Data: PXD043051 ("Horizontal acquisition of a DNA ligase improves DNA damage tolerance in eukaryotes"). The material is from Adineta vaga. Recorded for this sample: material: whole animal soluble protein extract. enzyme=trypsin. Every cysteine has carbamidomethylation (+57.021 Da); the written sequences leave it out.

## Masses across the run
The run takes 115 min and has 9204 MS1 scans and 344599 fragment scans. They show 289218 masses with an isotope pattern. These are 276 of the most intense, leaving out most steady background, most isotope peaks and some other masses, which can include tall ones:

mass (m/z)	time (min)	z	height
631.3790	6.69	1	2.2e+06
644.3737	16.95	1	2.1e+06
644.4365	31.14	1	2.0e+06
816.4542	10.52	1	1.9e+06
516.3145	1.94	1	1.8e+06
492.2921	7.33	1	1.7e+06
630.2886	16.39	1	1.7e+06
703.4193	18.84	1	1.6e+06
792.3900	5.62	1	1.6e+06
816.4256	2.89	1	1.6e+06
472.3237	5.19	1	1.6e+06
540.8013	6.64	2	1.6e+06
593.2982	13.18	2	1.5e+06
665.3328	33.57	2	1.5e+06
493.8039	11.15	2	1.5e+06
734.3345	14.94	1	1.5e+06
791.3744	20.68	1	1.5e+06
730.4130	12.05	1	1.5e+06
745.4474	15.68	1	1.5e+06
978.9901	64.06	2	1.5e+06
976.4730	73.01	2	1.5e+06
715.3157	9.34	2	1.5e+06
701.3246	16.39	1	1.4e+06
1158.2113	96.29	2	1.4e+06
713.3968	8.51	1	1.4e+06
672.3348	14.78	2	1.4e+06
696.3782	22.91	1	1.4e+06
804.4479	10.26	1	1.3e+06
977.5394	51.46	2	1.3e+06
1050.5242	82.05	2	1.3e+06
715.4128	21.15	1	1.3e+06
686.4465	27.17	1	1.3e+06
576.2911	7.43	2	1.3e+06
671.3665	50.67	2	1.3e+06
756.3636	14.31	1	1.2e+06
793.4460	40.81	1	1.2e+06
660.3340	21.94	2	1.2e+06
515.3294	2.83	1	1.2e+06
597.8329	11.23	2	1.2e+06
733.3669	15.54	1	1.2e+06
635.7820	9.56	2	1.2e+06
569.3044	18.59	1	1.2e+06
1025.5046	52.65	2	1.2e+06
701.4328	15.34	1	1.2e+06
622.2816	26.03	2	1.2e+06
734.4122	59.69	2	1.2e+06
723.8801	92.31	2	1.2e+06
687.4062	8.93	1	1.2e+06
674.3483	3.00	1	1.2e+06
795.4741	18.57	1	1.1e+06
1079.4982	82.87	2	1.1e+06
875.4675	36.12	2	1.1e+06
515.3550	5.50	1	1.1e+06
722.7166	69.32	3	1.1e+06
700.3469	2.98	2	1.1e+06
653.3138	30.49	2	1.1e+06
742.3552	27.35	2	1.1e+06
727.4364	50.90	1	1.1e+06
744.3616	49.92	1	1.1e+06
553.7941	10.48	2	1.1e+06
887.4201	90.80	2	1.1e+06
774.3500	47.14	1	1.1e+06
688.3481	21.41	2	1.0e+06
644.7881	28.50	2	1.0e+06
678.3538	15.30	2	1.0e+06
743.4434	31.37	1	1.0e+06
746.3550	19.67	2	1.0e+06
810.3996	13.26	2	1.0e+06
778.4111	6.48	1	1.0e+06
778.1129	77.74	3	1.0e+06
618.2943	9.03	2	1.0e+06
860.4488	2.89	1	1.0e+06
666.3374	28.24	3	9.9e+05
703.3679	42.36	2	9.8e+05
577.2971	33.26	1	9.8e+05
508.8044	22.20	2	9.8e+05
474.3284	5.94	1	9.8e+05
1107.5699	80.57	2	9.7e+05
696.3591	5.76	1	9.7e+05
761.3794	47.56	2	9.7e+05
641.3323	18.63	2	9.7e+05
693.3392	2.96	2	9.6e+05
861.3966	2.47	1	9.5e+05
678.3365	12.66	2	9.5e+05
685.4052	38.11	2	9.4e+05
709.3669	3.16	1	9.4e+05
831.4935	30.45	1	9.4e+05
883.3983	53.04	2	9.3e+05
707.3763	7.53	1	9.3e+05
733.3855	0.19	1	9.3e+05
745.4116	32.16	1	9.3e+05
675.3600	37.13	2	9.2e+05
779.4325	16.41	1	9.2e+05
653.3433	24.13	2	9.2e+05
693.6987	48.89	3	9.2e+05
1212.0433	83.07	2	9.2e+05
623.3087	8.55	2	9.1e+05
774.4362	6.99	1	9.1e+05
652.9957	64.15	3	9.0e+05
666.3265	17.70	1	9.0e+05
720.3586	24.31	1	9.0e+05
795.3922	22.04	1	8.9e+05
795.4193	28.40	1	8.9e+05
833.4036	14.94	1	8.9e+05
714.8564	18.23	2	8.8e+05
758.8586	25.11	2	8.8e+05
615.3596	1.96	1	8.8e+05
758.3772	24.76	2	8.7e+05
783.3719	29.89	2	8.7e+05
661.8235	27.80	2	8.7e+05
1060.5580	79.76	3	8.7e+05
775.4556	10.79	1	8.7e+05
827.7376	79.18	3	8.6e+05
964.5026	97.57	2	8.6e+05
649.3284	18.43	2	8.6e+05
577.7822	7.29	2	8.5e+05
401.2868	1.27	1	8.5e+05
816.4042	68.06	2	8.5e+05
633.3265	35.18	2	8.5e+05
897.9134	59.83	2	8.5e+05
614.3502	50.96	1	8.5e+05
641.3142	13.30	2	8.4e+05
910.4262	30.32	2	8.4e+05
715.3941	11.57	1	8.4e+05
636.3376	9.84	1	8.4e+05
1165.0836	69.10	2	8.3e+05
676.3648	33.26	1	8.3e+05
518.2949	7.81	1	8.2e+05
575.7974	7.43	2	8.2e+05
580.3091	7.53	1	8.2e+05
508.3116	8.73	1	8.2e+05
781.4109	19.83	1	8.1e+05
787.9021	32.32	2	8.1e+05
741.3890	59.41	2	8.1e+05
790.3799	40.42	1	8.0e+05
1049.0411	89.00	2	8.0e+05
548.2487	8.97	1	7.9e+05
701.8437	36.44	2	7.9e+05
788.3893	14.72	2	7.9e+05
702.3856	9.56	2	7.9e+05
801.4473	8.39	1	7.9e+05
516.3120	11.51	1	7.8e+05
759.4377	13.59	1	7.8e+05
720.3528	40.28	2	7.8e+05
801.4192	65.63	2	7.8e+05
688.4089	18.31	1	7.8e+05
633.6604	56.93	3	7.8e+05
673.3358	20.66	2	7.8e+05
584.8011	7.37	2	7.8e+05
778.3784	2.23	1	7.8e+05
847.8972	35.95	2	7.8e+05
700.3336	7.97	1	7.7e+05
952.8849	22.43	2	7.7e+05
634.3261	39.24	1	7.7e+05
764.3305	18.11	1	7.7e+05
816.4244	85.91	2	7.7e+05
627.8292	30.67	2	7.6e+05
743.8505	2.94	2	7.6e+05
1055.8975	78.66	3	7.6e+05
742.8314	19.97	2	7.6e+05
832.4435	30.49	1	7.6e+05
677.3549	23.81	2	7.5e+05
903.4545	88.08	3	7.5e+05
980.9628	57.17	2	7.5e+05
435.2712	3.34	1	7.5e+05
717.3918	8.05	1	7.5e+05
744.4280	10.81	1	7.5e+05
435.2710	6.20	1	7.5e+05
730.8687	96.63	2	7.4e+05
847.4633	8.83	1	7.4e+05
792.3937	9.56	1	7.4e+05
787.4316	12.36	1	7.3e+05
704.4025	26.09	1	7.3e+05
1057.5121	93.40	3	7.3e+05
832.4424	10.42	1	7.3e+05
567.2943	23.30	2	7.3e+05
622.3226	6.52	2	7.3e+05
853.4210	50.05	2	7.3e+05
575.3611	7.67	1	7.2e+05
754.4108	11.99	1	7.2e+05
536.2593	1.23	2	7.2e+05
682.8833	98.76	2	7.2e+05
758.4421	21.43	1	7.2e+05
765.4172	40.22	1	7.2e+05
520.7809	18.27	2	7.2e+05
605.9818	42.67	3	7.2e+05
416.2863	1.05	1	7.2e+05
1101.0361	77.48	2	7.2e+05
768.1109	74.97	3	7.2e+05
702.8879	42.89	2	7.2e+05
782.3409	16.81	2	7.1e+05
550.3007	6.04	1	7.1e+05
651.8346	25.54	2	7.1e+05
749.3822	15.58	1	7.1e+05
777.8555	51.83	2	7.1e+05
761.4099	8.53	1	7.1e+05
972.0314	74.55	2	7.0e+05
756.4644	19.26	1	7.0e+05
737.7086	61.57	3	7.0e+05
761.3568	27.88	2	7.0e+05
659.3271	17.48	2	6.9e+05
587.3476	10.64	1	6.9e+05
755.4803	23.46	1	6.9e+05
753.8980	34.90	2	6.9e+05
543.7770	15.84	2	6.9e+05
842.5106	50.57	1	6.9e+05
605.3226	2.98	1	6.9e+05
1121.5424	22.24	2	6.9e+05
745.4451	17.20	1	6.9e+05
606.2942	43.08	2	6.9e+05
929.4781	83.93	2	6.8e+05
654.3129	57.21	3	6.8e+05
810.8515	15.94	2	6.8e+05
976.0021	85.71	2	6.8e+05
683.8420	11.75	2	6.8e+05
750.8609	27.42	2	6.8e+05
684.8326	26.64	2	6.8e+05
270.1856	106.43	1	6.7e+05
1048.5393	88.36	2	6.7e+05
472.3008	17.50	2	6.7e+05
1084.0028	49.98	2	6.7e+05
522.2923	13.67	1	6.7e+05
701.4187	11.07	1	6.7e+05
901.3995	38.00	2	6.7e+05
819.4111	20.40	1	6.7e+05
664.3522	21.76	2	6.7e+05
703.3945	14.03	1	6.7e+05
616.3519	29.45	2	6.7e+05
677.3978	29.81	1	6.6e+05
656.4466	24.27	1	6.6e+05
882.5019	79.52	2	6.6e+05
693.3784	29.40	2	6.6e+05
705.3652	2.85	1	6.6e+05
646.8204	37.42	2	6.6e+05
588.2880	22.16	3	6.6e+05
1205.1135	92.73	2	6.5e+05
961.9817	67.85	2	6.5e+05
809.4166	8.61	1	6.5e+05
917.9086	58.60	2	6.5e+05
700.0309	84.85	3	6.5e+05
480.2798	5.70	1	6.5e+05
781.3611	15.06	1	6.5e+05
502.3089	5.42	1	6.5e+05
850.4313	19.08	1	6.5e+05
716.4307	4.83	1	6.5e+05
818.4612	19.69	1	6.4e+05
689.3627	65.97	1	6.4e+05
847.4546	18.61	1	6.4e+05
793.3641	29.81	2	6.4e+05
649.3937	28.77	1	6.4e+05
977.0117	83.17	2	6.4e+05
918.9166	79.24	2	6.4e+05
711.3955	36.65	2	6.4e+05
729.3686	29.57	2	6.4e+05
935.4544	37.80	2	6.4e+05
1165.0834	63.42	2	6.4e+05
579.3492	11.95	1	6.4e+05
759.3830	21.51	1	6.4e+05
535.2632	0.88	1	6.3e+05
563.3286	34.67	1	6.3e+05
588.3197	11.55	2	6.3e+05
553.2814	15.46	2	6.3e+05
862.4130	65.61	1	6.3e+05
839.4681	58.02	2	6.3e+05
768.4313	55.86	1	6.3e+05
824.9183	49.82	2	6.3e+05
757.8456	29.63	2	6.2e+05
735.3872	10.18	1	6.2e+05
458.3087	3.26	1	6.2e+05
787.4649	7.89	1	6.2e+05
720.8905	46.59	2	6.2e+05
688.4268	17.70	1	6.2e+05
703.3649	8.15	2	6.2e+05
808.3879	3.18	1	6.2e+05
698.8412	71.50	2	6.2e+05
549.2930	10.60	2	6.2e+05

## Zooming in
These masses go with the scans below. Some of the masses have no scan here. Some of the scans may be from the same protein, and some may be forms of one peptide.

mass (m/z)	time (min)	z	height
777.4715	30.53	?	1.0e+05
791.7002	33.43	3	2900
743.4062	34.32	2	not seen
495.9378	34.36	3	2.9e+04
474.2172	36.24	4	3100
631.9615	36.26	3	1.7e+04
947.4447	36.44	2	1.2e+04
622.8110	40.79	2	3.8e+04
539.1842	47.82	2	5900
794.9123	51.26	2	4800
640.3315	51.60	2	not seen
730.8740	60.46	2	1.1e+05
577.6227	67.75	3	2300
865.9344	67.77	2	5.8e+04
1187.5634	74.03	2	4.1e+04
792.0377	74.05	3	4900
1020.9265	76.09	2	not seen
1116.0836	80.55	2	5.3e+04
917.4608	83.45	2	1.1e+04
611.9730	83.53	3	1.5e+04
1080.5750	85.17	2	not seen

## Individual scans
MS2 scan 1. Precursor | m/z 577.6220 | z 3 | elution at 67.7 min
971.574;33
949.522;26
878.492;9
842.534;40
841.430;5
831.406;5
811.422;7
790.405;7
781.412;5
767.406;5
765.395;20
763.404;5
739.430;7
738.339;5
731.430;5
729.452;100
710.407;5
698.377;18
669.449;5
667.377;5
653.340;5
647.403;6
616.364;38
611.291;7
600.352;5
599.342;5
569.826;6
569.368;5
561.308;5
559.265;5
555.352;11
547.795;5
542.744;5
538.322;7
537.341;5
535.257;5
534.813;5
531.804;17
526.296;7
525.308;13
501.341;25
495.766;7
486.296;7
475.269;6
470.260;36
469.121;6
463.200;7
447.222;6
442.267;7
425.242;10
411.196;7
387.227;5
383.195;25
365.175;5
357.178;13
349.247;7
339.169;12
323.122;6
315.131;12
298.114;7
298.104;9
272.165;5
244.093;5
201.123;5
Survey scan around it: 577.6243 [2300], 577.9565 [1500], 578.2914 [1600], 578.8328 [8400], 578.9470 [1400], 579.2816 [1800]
Suggested sequence: GDYFGELALLNHEPR
Confidence: 90%
Protein: Cyclic nucleotide-binding domain-containing protein (XAT740_LOCUS8282, A0A814A1J3, Adineta ricciae)
Peak assignments: 949.522: y8, 765.395: y6, 698.377: y12 2+, 531.804: y9 2+, 878.492: y7, 475.269: y8 2+

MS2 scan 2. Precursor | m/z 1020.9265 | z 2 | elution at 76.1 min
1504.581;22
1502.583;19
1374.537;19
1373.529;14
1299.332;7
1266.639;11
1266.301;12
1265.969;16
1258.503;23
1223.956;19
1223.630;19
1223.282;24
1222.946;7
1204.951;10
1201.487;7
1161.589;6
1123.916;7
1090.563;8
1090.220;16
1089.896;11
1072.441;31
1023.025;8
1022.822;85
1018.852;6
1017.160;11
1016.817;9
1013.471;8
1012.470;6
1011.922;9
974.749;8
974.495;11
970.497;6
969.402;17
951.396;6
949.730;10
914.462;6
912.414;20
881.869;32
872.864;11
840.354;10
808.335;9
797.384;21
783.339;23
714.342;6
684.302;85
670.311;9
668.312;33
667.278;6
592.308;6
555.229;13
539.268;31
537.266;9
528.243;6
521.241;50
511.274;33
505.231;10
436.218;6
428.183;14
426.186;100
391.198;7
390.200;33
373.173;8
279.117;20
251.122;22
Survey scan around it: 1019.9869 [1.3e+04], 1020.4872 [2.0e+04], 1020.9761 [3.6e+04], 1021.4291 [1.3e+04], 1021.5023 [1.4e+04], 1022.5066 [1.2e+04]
Suggested sequence: MFFIEDGECDIYMNEK
Confidence: 99%
Protein: Cyclic nucleotide-binding domain-containing protein (XAT740_LOCUS8282, A0A814A1J3, Adineta ricciae)
Peak assignments: 426.186: b3, 684.302: y5, 521.241: y4, 390.200: y3, 668.312: b5, 511.274: a4, 881.869: y14 2+, 1072.441: y8, 539.268: b4, 1258.503: y10, 783.339: b6, 251.122: a2, 797.384: y6, 279.117: b2, 912.414: y7, 1374.537: y11 13C, 1502.583: y12, 969.402: b8, 1373.529: y11, 872.864: y14-H2O 2+, 840.354: b7, 505.231: internal-FIED, 808.335: y13 2+, 1011.922: precursor-H2O 2+, 373.173: y3-NH3, 1201.487: y9, 667.278: y5-NH3, 951.396: b8-H2O

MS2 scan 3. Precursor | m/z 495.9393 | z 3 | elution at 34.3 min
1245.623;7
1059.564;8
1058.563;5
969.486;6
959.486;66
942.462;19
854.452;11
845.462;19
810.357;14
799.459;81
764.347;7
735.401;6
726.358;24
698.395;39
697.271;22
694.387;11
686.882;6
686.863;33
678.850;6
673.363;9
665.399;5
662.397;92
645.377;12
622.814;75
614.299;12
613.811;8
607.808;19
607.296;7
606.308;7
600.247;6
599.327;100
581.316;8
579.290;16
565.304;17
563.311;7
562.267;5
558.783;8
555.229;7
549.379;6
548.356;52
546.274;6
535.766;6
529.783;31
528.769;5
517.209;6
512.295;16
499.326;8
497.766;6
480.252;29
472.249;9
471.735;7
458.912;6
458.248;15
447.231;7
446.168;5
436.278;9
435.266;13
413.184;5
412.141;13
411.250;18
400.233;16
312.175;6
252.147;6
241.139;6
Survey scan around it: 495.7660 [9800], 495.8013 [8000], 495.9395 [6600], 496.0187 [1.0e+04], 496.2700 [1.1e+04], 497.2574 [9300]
Suggested sequence: LKDAVCHNLLFR
Confidence: 99%
Protein: Cyclic nucleotide-binding domain-containing protein (XAT740_LOCUS8282, A0A814A1J3, Adineta ricciae)
Peak assignments: 662.397: y5, 799.459: y6, 622.814: y10 2+, 959.486: y7, 548.356: y4, 686.863: y11 2+, 529.783: y8 2+, 480.252: y7 2+, 942.462: y7-NH3, 565.304: y9 2+, 400.233: y6 2+, 435.266: y3, 412.141: internal-CHN, 614.299: y10-NH3 2+, 645.377: y5-NH3, 613.811: y10-H2O 2+, 471.735: y7-NH3 2+, 1058.563: y8, 446.168: internal-DAVC

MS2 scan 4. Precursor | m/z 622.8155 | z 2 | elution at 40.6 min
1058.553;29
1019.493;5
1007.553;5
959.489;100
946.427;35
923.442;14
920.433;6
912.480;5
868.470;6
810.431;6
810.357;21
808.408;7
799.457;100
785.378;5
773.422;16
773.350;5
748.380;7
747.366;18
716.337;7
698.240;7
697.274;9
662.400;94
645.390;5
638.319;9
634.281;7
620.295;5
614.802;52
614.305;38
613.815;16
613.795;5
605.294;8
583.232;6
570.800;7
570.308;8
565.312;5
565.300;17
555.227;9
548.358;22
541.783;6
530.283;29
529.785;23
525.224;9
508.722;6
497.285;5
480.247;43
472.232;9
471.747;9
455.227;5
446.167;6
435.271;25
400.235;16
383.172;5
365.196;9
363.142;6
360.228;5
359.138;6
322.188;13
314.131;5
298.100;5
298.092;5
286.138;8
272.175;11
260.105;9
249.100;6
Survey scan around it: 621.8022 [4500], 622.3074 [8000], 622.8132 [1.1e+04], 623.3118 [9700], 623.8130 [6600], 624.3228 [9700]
Against scan 3, this peptide measures about 241.18 Da lighter. The peaks in common include scan 3's y5, y6, y6 2+, y7, y7 2+, y8, y8 2+ and y9 2+.
Suggested sequence: DAVCHNLLFR
Confidence: 99%
Protein: Cyclic nucleotide-binding domain-containing protein (XAT740_LOCUS8282, A0A814A1J3, Adineta ricciae)
Peak assignments: 799.457: y6, 959.489: y7, 662.400: y5, 614.802: precursor-NH3 2+ 13C, 480.247: y7 2+, 614.305: precursor-NH3 2+, 530.283: y8 2+ 13C, 1058.553: y8, 435.271: y3, 529.785: y8 2+, 548.358: y4, 810.357: b7, 565.300: y9 2+, 400.235: y6 2+, 613.815: precursor-H2O 2+, 923.442: b8, 322.188: y2, 365.196: internal-HNL, 697.274: b6, 260.105: internal-VC, 525.224: internal-CHNL, 286.138: b3, 583.232: b5, 446.167: b4

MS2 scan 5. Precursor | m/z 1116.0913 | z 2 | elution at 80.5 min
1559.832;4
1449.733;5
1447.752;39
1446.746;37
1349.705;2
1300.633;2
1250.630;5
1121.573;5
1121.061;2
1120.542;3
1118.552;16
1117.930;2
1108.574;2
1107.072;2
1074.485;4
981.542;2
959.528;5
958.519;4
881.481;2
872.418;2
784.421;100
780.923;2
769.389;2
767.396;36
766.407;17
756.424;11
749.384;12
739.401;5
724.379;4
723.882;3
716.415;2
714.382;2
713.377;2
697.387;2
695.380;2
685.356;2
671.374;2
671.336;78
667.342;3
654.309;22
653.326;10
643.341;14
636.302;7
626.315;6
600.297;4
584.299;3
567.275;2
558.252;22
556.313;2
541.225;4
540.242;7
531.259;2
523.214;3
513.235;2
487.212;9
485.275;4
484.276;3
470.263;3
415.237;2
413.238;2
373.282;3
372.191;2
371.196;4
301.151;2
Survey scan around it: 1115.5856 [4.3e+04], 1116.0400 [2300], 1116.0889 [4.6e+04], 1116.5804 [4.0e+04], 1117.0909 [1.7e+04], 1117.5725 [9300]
Suggested sequence: SNVADALIPVEYTE(me)NEVIIK
Confidence: 35%
Close rivals: SNVADALIPVEYTENE(me)VIIK [35%]; SNVADALIPVE(me)YTENEVIIK [15%]
The peaks do not settle the modification site.
Protein: Cyclic nucleotide-binding domain-containing protein (XAT740_LOCUS8282, A0A814A1J3, Adineta ricciae)
Peak assignments, assuming the first: 784.421: b8, 671.336: b7, 1447.752: y12, 767.396: b8-NH3, 558.252: b6, 654.309: b7-NH3, 766.407: b8-H2O, 643.341: a7, 756.424: a8, 653.326: b7-H2O, 487.212: b5, 540.242: b6-H2O, 626.315: y10 2+, 959.528: y8, 541.225: b6-NH3, 724.379: y12 2+, 371.196: internal-ADAL, 373.282: y3, 667.342: y11-NH3 2+, 301.151: b3, 372.191: b4, 1107.072: precursor-H2O 2+, 881.481: b9, 413.238: internal-DALI, 780.923: y13 2+

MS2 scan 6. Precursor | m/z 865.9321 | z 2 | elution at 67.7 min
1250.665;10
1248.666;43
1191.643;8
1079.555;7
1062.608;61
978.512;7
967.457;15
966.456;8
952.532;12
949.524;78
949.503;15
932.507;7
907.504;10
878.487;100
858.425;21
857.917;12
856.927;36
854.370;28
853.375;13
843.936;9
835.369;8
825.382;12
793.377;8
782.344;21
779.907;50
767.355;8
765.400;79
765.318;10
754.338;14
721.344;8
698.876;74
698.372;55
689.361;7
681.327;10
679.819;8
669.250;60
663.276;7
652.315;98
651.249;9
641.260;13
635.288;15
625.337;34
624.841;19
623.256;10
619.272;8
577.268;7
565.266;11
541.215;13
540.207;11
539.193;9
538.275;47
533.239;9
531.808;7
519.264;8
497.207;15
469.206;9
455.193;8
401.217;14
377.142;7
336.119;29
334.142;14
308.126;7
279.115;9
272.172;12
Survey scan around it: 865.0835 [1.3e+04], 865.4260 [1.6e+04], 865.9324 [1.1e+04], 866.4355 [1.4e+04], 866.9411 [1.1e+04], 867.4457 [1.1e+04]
The same neutral mass as scan 1, in a different charge state and at about the same time. Recurring here: that scan's y6, y7, y8, y9 2+ and y12 2+.
Suggested sequence: GDYFGELALLNHEPR
Confidence: 99%
Protein: Cyclic nucleotide-binding domain-containing protein (XAT740_LOCUS8282, A0A814A1J3, Adineta ricciae)
Peak assignments: 878.487: y7, 652.315: y5, 765.400: y6, 949.524: y8, 698.876: y12 2+ 13C, 1062.608: y9, 669.250: b6, 698.372: y12 2+, 779.907: y13 2+, 538.275: y4, 1248.666: y11, 856.927: precursor-H2O 2+, 336.119: b3, 782.344: b7, 624.841: y11 2+, 497.207: internal-YFGE, 635.288: y5-NH3, 754.338: a7, 334.142: internal-FGE, 401.217: y3, 853.375: b8, 641.260: a6, 825.382: a8, 272.172: y2, 540.207: b5, 651.249: b6-H2O, 721.344: b13-H2O 2+, 835.369: b8-H2O, 966.456: b9, 1191.643: y10, 308.126: a3, 1079.555: b10, 531.808: y9 2+, 689.361: y12-H2O 2+, 932.507: y8-NH3

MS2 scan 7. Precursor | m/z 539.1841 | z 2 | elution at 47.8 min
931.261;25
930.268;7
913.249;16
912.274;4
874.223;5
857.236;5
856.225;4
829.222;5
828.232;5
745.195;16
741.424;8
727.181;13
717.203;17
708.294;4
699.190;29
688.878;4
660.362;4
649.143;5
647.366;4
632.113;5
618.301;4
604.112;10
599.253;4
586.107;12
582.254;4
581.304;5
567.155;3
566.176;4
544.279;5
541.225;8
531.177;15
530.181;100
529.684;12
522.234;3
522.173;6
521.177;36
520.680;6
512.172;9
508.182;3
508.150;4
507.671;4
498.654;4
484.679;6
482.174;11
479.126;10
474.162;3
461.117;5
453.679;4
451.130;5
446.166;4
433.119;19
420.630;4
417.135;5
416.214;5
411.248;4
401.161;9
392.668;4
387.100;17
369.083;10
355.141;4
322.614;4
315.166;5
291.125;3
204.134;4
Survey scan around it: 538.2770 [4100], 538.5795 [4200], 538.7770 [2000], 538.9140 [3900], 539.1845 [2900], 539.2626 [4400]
Suggested sequence: unassigned

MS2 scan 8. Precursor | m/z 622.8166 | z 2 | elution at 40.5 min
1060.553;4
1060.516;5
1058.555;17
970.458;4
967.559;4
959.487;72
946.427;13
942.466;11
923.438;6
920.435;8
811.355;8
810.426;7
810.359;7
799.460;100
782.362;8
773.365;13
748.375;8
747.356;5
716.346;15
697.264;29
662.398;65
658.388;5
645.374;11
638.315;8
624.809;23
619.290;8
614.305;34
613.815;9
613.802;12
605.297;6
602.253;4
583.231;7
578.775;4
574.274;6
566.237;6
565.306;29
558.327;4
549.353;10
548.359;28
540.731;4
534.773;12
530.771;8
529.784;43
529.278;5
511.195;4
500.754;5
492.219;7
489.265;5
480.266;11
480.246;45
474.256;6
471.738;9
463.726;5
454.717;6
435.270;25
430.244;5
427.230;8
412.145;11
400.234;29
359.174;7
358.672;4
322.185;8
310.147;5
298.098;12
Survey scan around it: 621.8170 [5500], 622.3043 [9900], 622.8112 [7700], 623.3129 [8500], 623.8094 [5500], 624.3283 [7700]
The same precursor as scan 4 and at about the same time. Shared peaks include that scan's y5, y6, y6 2+, y7, y7 2+, y8, y8 2+ and y9 2+.
Suggested sequence: DAVCHNLLFR
Confidence: 99%
Protein: Cyclic nucleotide-binding domain-containing protein (XAT740_LOCUS8282, A0A814A1J3, Adineta ricciae)
Peak assignments: 799.460: y6, 959.487: y7, 662.398: y5, 480.246: y7 2+, 529.784: y8 2+, 614.305: precursor-NH3 2+, 400.234: y6 2+, 565.306: y9 2+, 697.264: b6, 548.359: y4, 435.270: y3, 1058.555: y8, 298.098: internal-CH, 942.466: y7-NH3, 645.374: y5-NH3, 471.738: y7-NH3 2+, 613.815: precursor-H2O 2+, 782.362: a7, 322.185: y2, 583.231: b5, 810.359: b7, 923.438: b8
Looks chimeric with: QPVFGPPESMR, charge 2, m/z 622.81; its peaks: 529.278: b5, 619.290: y5, 773.365: y7, 920.435: y8

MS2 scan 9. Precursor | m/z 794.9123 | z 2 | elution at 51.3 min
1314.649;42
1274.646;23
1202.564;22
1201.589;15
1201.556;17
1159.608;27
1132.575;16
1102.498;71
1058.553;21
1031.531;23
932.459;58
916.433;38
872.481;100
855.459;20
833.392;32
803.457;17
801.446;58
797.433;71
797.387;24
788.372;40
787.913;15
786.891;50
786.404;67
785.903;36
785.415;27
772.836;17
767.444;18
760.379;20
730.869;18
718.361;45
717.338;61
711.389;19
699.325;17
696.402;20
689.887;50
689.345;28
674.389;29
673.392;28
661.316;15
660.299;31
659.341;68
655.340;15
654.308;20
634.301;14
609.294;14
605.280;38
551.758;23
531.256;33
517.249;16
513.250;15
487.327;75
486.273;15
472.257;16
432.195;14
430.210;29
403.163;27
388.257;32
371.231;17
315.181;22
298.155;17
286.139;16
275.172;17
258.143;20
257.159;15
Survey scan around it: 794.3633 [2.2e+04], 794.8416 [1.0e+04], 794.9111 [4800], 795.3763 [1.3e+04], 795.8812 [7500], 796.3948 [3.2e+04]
Suggested sequence: KWDTWAQADVLQK
Confidence: 99%
Protein: MRG domain-containing protein (XAT740_LOCUS50904, A0A816CV75, Adineta ricciae)
Peak assignments: 872.481: y8, 487.327: y4, 1102.498: b9, 786.404: precursor-NH3 2+, 717.338: b5, 801.446: y7, 1314.649: b11, 788.372: b6, 916.433: b7, 785.903: precursor-H2O 2+, 531.256: b4, 388.257: y3, 430.210: b3, 673.392: y6, 689.345: a5, 1159.608: y10, 403.163: internal-WDT, 1274.646: y11, 551.758: b9 2+, 315.181: b2, 1202.564: b10 13C, 1058.553: y9, 760.379: a6, 855.459: y8-NH3, 258.143: y2-NH3, 730.869: y12 2+, 699.325: b5-H2O, 371.231: y3-NH3, 275.172: y2, 1201.556: b10, 298.155: b2-NH3, 286.139: internal-ADV, 513.250: b4-H2O, 257.159: y2-H2O

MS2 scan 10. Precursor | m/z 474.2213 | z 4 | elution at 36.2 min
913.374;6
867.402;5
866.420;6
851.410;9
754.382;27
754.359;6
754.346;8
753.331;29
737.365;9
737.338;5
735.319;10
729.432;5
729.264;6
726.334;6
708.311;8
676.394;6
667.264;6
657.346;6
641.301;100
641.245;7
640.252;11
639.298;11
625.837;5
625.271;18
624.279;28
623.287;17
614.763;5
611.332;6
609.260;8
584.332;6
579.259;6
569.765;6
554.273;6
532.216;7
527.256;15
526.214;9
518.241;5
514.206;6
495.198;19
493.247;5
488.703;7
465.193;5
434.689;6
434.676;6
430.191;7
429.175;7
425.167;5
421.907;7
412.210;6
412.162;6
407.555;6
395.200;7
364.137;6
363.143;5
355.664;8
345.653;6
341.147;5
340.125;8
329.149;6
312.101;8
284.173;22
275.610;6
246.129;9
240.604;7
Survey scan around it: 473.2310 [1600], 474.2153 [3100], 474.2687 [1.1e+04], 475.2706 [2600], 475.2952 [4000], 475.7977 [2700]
Suggested sequence: NCLSHDWNLINNEHK
Confidence: 90%
Protein: MRG domain-containing protein (XAT740_LOCUS50904, A0A816CV75, Adineta ricciae)
Peak assignments: 641.301: y5, 624.279: y5-NH3, 754.382: y6, 284.173: y2, 495.198: internal-NNEH, 623.287: y5-H2O, 527.256: y4, 737.365: y6-NH3, 340.125: internal-SHD, 395.200: y3-H2O, 514.206: b8 2+, 913.374: b7

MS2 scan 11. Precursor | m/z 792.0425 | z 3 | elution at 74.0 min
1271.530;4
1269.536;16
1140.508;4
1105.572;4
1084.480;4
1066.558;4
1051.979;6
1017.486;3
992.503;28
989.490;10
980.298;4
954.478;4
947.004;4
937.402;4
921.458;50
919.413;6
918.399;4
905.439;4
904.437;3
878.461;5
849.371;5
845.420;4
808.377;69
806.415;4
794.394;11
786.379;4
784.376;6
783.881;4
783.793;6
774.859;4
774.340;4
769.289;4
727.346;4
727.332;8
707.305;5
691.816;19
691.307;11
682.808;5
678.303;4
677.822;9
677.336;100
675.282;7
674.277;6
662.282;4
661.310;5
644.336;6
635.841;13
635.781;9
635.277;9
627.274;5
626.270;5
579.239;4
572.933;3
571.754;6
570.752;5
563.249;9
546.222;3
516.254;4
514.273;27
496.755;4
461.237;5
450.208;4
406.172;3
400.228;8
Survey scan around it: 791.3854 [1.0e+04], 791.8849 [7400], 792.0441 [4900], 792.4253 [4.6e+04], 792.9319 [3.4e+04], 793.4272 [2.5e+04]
Suggested sequence: VGEYNQTGSFGELALMYNQPR
Confidence: 99%
Protein: Cyclic nucleotide-binding domain-containing protein (XAT740_LOCUS8282, A0A814A1J3, Adineta ricciae)
Peak assignments: 677.336: y5, 808.377: y6, 921.458: y7, 992.503: y8, 514.273: y4, 1269.536: b12, 691.307: b6, 563.249: b5, 400.228: y3, 674.277: b6-NH3, 849.371: b8, 461.237: y7 2+, 918.399: b9-H2O, 905.439: y7-NH3 13C, 1140.508: b11, 774.340: b7-H2O, 1105.572: y9, 786.379: precursor-NH3 3+, 496.755: y8 2+, 406.172: internal-YNQ, 546.222: b5-NH3, 904.437: y7-NH3

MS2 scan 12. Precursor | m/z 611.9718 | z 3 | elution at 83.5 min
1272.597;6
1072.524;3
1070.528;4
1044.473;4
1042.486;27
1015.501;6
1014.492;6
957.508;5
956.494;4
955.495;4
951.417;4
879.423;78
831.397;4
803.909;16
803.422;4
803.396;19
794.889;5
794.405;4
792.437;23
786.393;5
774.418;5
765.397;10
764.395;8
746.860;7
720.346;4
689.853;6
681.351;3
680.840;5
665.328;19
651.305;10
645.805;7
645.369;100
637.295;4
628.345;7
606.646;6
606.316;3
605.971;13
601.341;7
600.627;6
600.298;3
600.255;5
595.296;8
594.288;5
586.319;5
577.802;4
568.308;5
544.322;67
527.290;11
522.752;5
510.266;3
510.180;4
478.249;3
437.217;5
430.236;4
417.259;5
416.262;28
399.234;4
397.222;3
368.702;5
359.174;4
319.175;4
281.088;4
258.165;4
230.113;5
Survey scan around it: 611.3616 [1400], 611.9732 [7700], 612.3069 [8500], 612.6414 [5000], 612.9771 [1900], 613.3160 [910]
Suggested sequence: DIIDHAVDYFTQLQR
Confidence: 90%
Protein: Cyclic nucleotide-binding domain-containing protein (XAT740_LOCUS8282, A0A814A1J3, Adineta ricciae)
Peak assignments: 645.369: y5, 879.423: b8, 544.322: y4, 416.262: y3, 1042.486: b9, 792.437: y6, 665.328: b6, 605.971: precursor-H2O 3+, 527.290: y4-NH3, 764.395: b7, 645.805: b11 2+, 746.860: y12 2+, 628.345: y5-NH3, 1272.597: b11-H2O, 1015.501: a9 13C, 1014.492: a9, 230.113: internal-TQ, 794.889: y13-NH3 2+, 594.288: b5, 437.217: internal-IDHA, 680.840: y11-NH3 2+, 794.405: y13-H2O 2+, 1070.528: y8, 399.234: y3-NH3, 956.494: y7 13C, 955.495: y7, 478.249: y7 2+

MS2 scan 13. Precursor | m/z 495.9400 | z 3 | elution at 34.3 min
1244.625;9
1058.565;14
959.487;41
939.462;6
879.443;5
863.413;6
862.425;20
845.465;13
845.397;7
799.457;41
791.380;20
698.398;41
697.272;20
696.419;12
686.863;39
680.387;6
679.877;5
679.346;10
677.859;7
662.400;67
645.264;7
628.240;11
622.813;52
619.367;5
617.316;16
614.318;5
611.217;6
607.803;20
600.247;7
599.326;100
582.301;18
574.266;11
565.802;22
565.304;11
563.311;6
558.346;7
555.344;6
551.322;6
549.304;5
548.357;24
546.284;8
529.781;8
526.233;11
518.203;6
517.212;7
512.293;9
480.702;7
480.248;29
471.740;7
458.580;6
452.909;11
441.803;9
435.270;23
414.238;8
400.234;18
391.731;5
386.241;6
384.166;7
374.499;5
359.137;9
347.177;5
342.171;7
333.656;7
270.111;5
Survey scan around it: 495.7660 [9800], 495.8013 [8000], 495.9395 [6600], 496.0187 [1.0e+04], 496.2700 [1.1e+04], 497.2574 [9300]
Same precursor as scan 3 and at about the same time. Shared peaks include that scan's y6 2+, y7, y7 2+, y8, y8 2+, y9 2+, y10 2+ and y11 2+.
Suggested sequence: LKDAVCHNLLFR
Confidence: 99%
Protein: Cyclic nucleotide-binding domain-containing protein (XAT740_LOCUS8282, A0A814A1J3, Adineta ricciae)
Peak assignments: 662.400: y5, 622.813: y10 2+, 799.457: y6, 959.487: y7, 686.863: y11 2+, 480.248: y7 2+, 548.357: y4, 435.270: y3, 400.234: y6 2+, 1058.565: y8, 565.304: y9 2+, 1244.625: y10, 529.781: y8 2+, 414.238: internal-KDAV, 471.740: y7-NH3 2+, 677.859: y11-H2O 2+

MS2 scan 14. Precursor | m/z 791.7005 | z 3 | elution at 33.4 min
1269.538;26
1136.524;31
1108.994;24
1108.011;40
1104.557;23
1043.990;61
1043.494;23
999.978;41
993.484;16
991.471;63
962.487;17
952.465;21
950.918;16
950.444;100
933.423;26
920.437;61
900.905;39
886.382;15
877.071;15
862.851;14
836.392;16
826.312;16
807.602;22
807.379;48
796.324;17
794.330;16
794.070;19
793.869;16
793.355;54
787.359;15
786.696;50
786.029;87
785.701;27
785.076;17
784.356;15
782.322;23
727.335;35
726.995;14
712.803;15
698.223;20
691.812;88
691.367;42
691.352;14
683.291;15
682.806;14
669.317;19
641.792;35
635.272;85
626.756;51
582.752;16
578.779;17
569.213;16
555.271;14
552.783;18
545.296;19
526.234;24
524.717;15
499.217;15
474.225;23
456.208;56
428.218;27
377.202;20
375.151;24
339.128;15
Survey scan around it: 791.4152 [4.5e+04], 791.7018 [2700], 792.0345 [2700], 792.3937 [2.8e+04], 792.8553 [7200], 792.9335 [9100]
Suggested sequence: VGEYNQTGSFGELALM(ox)YN(-nh3)QPR
Confidence: 20%
Close rivals: VGEYNQTGSFGELALM(ox)YNQ(-nh3)PR [15%]
The peaks do not settle the modification site.
Protein: Cyclic nucleotide-binding domain-containing protein (XAT740_LOCUS8282, A0A814A1J3, Adineta ricciae), if the peptide is right
Peak assignments, assuming the first: 786.029: precursor-NH3 3+, 991.471: y8, 920.437: y7, 785.701: precursor-H2O 3+, 1269.538: b12, 1108.994: y19 2+, 1104.557: y9, 552.783: y9 2+

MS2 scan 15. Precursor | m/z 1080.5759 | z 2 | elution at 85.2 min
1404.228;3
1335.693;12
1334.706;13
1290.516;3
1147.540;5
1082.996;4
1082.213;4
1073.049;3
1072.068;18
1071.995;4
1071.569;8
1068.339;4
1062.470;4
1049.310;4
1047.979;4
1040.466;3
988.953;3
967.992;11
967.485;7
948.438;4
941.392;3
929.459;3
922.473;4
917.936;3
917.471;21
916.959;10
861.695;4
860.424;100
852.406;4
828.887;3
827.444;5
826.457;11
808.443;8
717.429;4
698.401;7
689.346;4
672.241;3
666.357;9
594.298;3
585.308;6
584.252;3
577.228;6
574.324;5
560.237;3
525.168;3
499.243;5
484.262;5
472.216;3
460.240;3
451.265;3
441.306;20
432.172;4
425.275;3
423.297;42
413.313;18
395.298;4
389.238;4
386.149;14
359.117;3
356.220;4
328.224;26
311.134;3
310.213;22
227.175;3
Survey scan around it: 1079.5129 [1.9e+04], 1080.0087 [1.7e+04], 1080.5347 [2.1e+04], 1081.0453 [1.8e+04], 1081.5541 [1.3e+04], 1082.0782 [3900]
Suggested sequence: LLTIPCQPSVEE(me)ITNLYR
Confidence: 20%
Close rivals: LLTIPCQPSVE(me)EITNLYR [20%]
The peaks do not settle the modification site.
Protein: MRG domain-containing protein (XAT740_LOCUS50904, A0A816CV75, Adineta ricciae), if the peptide is right
Peak assignments, assuming the first: 860.424: y14 2+, 423.297: b4-H2O, 328.224: b3, 310.213: b3-H2O, 441.306: b4, 1072.068: precursor-NH3 2+, 413.313: a4, 386.149: internal-PCQ, 1334.706: y11, 826.457: b7, 967.992: y16 2+ 13C, 916.959: y15 2+, 666.357: y5, 808.443: b7-H2O, 1071.569: precursor-H2O 2+, 698.401: b6, 967.485: y16 2+, 451.265: y3, 425.275: internal-LTIP, 227.175: b2

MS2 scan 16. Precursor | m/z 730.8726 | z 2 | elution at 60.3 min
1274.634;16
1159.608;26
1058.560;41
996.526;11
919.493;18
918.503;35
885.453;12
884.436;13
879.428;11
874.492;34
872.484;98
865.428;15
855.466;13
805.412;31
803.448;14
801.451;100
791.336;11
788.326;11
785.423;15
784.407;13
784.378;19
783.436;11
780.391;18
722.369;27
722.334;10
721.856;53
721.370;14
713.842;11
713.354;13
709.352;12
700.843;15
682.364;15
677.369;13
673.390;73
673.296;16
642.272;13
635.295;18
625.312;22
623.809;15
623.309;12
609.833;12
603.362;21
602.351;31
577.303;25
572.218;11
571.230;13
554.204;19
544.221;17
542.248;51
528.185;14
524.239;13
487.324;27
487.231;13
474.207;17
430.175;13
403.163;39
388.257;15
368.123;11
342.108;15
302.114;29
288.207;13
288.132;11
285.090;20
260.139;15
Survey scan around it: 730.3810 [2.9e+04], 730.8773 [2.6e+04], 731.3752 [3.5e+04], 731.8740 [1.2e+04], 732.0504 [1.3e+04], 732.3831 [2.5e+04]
Compared with scan 9, the neutral mass is about 128.08 Da lighter. Recurring here: that scan's y3, y4, y6, y7, y8, y9, y10 and y11.
Suggested sequence: WDTWAQADVLQK
Confidence: 90%
Protein: MRG domain-containing protein (XAT740_LOCUS50904, A0A816CV75, Adineta ricciae)
Peak assignments: 801.451: y7, 872.484: y8, 673.390: y6, 721.856: precursor-H2O 2+, 1058.560: y9, 403.163: b3, 602.351: y5, 302.114: b2, 487.324: y4, 1159.608: y10, 1274.634: y11, 388.257: y3, 260.139: internal-TW-CO, 571.230: b4-H2O, 642.272: b5-H2O, 487.231: internal-TWAQ, 855.466: y8-NH3, 784.407: y7-NH3, 288.132: internal-TW, 788.326: b6, 783.436: y7-H2O

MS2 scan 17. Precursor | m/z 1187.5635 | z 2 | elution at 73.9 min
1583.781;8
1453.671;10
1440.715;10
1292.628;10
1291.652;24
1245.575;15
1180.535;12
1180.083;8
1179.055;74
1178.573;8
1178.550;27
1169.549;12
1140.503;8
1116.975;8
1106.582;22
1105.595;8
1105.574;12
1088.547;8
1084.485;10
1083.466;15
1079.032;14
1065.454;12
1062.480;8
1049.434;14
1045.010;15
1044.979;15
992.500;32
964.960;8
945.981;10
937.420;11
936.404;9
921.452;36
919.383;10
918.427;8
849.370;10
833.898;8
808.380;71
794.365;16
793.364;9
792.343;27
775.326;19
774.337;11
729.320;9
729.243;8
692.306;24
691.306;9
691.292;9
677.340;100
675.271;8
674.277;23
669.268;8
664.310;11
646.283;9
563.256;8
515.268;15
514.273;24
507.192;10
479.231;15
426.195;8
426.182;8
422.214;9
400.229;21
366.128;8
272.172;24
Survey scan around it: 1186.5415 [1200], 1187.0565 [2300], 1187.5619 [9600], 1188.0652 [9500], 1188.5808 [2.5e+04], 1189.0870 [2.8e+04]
The same neutral mass as scan 11, in a different charge state and at about the same time. The peaks in common include that scan's b11, y3, y4, y5, y6, y7, y8 and y9.
Suggested sequence: VGEYNQTGSFGELALMYNQPR
Confidence: 99%
Protein: Cyclic nucleotide-binding domain-containing protein (XAT740_LOCUS8282, A0A814A1J3, Adineta ricciae)
Peak assignments: 677.340: y5, 1179.055: precursor-NH3 2+, 808.380: y6, 921.452: y7, 992.500: y8, 792.343: b7, 1178.550: precursor-H2O 2+, 272.172: y2, 1291.652: y11, 514.273: y4, 674.277: b6-NH3, 400.229: y3, 775.326: b7-NH3, 1044.979: y18 2+, 479.231: internal-ALMY, 1083.466: b10, 1065.454: b10-H2O, 1105.574: y9, 774.337: b7-H2O, 849.370: b8, 1453.671: b14, 919.383: b9-NH3, 691.306: b6, 936.404: b9, 563.256: b5, 1140.503: b11, 1088.547: y9-NH3, 833.898: y15-NH3 2+

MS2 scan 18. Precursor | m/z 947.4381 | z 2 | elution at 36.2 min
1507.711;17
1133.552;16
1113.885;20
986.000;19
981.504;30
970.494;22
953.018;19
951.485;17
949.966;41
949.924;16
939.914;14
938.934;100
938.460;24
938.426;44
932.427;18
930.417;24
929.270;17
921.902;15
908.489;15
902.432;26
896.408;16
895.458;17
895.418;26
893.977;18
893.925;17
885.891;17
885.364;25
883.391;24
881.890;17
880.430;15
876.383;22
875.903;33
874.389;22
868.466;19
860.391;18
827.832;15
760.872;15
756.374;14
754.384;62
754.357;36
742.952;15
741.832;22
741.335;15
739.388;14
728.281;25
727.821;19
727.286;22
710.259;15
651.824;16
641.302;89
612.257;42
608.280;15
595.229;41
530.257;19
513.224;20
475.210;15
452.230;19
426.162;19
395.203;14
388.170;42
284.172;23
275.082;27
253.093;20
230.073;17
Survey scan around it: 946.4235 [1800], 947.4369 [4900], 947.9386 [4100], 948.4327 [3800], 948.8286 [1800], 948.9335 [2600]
Same neutral mass as scan 10, in a different charge state and at about the same time. Shared peaks include scan 10's y2, y5 and y6.
Suggested sequence: NCLSHDWNLINNEHK
Confidence: 99%
Protein: MRG domain-containing protein (XAT740_LOCUS50904, A0A816CV75, Adineta ricciae)
Peak assignments: 938.934: precursor-NH3 2+, 641.302: y5, 754.384: y6, 938.426: precursor-H2O 2+, 388.170: b3, 612.257: b5, 595.229: b5-NH3, 981.504: y8, 275.082: b2, 284.172: y2, 874.389: b14 2+, 727.286: b6, 741.832: b12 2+ 13C, 741.335: b12 2+, 710.259: b6-NH3, 395.203: y3-H2O

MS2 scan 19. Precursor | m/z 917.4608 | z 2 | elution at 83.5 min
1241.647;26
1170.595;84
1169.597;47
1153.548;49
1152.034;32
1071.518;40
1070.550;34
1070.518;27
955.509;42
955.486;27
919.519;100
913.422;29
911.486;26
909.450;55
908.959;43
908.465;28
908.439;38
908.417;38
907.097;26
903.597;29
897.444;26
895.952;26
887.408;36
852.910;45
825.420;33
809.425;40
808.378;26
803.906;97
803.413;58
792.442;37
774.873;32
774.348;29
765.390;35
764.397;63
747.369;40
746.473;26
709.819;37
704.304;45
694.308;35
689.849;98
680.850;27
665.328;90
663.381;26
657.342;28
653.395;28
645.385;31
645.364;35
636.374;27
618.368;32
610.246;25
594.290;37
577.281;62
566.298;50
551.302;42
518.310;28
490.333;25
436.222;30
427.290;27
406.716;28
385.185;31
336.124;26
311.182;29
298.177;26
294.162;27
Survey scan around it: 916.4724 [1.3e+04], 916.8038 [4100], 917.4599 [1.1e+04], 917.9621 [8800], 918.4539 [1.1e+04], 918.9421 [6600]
The same neutral mass as scan 12, in a different charge state and at about the same time. The peaks in common include that scan's b5, b6, b7, y5, y6, y7 and y8.
Suggested sequence: DIIDHAVDYFTQLQR
Confidence: 99%
Protein: Cyclic nucleotide-binding domain-containing protein (XAT740_LOCUS8282, A0A814A1J3, Adineta ricciae)
Peak assignments: 665.328: b6, 764.397: b7, 803.413: y13 2+, 566.298: a5, 1169.597: y9, 908.959: precursor-NH3 2+, 955.509: y7, 594.290: b5, 709.819: b12 2+, 792.442: y6, 645.364: y5, 908.465: precursor-H2O 2+, 1070.518: y8

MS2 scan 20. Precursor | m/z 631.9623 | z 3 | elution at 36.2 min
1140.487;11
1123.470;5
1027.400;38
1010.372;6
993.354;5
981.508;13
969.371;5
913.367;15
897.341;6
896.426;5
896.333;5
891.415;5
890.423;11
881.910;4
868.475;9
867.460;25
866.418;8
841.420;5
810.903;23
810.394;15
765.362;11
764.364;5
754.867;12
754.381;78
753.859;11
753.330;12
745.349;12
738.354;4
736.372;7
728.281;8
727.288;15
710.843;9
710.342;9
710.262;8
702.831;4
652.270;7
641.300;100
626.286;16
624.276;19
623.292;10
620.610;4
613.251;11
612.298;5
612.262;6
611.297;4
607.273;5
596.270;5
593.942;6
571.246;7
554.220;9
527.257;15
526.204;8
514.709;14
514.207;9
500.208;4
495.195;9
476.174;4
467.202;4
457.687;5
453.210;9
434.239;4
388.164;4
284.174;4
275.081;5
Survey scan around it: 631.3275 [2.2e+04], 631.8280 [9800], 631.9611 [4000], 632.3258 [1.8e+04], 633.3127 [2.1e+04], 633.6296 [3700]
Same neutral mass as scan 18, in a different charge state and at about the same time. The peaks in common include scan 18's b2, b3, b5, b6, y2, y5, y6 and y8.
Suggested sequence: NCLSHDWNLINNEHK
Confidence: 99%
Protein: MRG domain-containing protein (XAT740_LOCUS50904, A0A816CV75, Adineta ricciae)
Peak assignments: 641.300: y5, 754.381: y6, 1027.400: b8, 867.460: y7, 810.903: y13 2+ 13C, 624.276: y5-NH3, 626.286: precursor-NH3 3+, 913.367: b7, 810.394: y13 2+, 727.288: b6, 527.257: y4, 981.508: y8, 745.349: y12-NH3 2+, 890.423: y14 2+, 753.859: y12 2+, 1140.487: b9, 623.292: y5-H2O, 495.195: internal-NNEH, 514.207: b8 2+, 710.843: y11 2+ 13C, 710.342: y11 2+, 453.210: internal-LSHD, 710.262: b6-NH3, 526.204: internal-SHDW, 736.372: y6-H2O, 593.942: y14 3+, 1010.372: b8-NH3, 612.262: b5, 275.081: b2, 896.333: b7-NH3, 1123.470: b9-NH3, 881.910: y14-NH3 2+, 284.174: y2, 388.164: b3, 434.239: y7 2+

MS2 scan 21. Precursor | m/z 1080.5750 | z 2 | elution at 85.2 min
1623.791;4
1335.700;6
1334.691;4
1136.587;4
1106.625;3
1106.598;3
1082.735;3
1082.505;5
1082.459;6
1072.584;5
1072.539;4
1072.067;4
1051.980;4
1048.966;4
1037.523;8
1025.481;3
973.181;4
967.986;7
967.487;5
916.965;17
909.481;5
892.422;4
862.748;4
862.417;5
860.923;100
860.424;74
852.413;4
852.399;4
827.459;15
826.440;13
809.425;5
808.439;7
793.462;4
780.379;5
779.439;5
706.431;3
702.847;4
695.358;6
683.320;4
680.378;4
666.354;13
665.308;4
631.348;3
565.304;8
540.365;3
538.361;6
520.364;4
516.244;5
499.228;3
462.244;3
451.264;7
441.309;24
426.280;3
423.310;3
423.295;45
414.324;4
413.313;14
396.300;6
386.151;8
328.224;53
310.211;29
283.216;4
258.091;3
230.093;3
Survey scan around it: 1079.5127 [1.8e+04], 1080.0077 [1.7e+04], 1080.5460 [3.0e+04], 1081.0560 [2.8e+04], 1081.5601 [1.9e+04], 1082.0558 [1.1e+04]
Suggested sequence: unidentified

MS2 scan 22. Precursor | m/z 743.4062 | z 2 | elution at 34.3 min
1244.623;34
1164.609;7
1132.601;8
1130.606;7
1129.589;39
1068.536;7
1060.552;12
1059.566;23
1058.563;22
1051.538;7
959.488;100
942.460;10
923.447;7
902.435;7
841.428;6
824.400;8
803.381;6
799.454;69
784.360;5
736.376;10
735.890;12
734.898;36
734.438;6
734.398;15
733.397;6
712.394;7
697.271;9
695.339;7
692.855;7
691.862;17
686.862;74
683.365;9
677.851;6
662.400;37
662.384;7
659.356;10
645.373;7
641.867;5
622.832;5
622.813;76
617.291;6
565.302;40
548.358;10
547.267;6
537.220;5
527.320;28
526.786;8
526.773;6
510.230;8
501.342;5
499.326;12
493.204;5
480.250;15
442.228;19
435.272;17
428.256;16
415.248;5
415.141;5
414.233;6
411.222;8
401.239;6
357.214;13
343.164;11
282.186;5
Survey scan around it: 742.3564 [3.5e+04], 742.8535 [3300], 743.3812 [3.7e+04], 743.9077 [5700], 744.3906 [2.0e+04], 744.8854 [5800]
Same neutral mass as scan 13, in a different charge state and at about the same time. Shared peaks include scan 13's y6, y7, y7 2+, y8, y9 2+, y10, y10 2+ and y11 2+.
Suggested sequence: LKDAVCHNLLFR
Confidence: 99%
Protein: Cyclic nucleotide-binding domain-containing protein (XAT740_LOCUS8282, A0A814A1J3, Adineta ricciae)
Peak assignments: 959.488: y7, 622.813: y10 2+, 686.862: y11 2+, 799.454: y6, 565.302: y9 2+, 1129.589: y9, 662.400: y5, 734.898: precursor-NH3 2+, 1244.623: y10, 527.320: b5, 1059.566: y8 13C, 1058.563: y8, 435.272: y3, 428.256: b4, 734.398: precursor-H2O 2+, 480.250: y7 2+, 357.214: b3, 499.326: a5, 942.460: y7-NH3, 548.358: y4, 411.222: b4-NH3, 824.400: b7, 645.373: y5-NH3, 1051.538: b9, 1164.609: b10, 677.851: y11-H2O 2+, 414.233: internal-KDAV

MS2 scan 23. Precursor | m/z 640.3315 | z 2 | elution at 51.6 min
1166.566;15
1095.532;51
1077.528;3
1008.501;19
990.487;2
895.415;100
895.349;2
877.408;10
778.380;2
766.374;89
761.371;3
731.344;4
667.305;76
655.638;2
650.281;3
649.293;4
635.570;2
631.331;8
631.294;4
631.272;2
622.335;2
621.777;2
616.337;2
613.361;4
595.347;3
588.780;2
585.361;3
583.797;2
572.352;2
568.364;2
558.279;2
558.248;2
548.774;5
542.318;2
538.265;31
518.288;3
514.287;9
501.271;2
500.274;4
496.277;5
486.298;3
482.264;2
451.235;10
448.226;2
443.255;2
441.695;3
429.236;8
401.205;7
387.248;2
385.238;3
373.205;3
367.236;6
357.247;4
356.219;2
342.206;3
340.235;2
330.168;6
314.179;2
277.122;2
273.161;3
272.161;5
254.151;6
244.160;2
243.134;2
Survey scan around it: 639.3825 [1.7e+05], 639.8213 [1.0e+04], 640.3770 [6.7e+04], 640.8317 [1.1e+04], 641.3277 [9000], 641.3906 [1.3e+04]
Suggested sequence: LASLEVESFER
Confidence: 99%
Protein: Cyclic nucleotide-binding domain-containing protein (XAT740_LOCUS8282, A0A814A1J3, Adineta ricciae)
Peak assignments: 895.415: y7, 766.374: y6, 667.305: y5, 1095.532: y9, 538.265: y4, 1008.501: y8, 1166.566: y10, 877.408: y7-H2O, 451.235: y3, 514.287: b5, 631.331: precursor-H2O 2+, 429.236: internal-SLEV, 401.205: internal-ASLE, 254.151: b3-H2O, 330.168: internal-SLE, 367.236: b4-H2O, 496.277: b5-H2O, 272.161: b3, 357.247: a4, 649.293: y5-H2O, 613.361: b6, 595.347: b6-H2O, 650.281: y5-NH3, 385.238: b4, 585.361: a6, 1077.528: y9-H2O, 990.487: y8-H2O, 243.134: internal-LE, 583.797: y10 2+

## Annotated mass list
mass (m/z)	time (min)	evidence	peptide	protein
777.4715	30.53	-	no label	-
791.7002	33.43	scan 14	VGEYNQTGSFGELALM(ox)YN(-nh3)QPR (only a guess)	Cyclic nucleotide-binding domain-containing protein (A0A814A1J3), if the peptide is right
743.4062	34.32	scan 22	LKDAVCHNLLFR	Cyclic nucleotide-binding domain-containing protein (A0A814A1J3)
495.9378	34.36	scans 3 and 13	LKDAVCHNLLFR	Cyclic nucleotide-binding domain-containing protein (A0A814A1J3)
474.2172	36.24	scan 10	NCLSHDWNLINNEHK	MRG domain-containing protein (A0A816CV75)
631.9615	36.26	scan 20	NCLSHDWNLINNEHK	MRG domain-containing protein (A0A816CV75)
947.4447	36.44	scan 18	NCLSHDWNLINNEHK	MRG domain-containing protein (A0A816CV75)
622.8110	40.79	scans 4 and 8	DAVCHNLLFR	Cyclic nucleotide-binding domain-containing protein (A0A814A1J3)
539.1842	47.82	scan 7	no label	-
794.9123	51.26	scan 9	KWDTWAQADVLQK	MRG domain-containing protein (A0A816CV75)
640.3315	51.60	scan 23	LASLEVESFER	Cyclic nucleotide-binding domain-containing protein (A0A814A1J3)
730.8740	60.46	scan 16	WDTWAQADVLQK	MRG domain-containing protein (A0A816CV75)
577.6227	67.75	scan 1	GDYFGELALLNHEPR	Cyclic nucleotide-binding domain-containing protein (A0A814A1J3)
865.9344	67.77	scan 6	GDYFGELALLNHEPR	Cyclic nucleotide-binding domain-containing protein (A0A814A1J3)
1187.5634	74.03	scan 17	VGEYNQTGSFGELALMYNQPR	Cyclic nucleotide-binding domain-containing protein (A0A814A1J3)
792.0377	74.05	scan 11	VGEYNQTGSFGELALMYNQPR	Cyclic nucleotide-binding domain-containing protein (A0A814A1J3)
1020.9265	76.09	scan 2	MFFIEDGECDIYMNEK	Cyclic nucleotide-binding domain-containing protein (A0A814A1J3)
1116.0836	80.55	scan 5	SNVADALIPVEYTE(me)NEVIIK (site uncertain)	Cyclic nucleotide-binding domain-containing protein (A0A814A1J3)
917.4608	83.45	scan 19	DIIDHAVDYFTQLQR	Cyclic nucleotide-binding domain-containing protein (A0A814A1J3)
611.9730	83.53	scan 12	DIIDHAVDYFTQLQR	Cyclic nucleotide-binding domain-containing protein (A0A814A1J3)
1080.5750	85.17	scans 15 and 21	LLTIPCQPSVEE(me)ITNLYR (only a guess)	MRG domain-containing protein (A0A816CV75), if the peptide is right

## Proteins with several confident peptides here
- Scans 1, 2, 3, 4, 5, 6, 8, 11, 12, 13, 17, 19, 22 and 23: 8 peptides of Cyclic nucleotide-binding domain-containing protein (XAT740_LOCUS8282, A0A814A1J3, Adineta ricciae). These scans cover residues 28-42, 210-221, 280-300, 354-373, 381-396, 404-418 and 431-441 of its 459 residues. Scan 14 may belong here too.
- Scans 9, 10, 16, 18 and 20: 3 peptides of MRG domain-containing protein (XAT740_LOCUS50904, A0A816CV75, Adineta ricciae). These scans cover residues 50-62 and 163-177 of its 319 residues. Scan 15 may belong here too.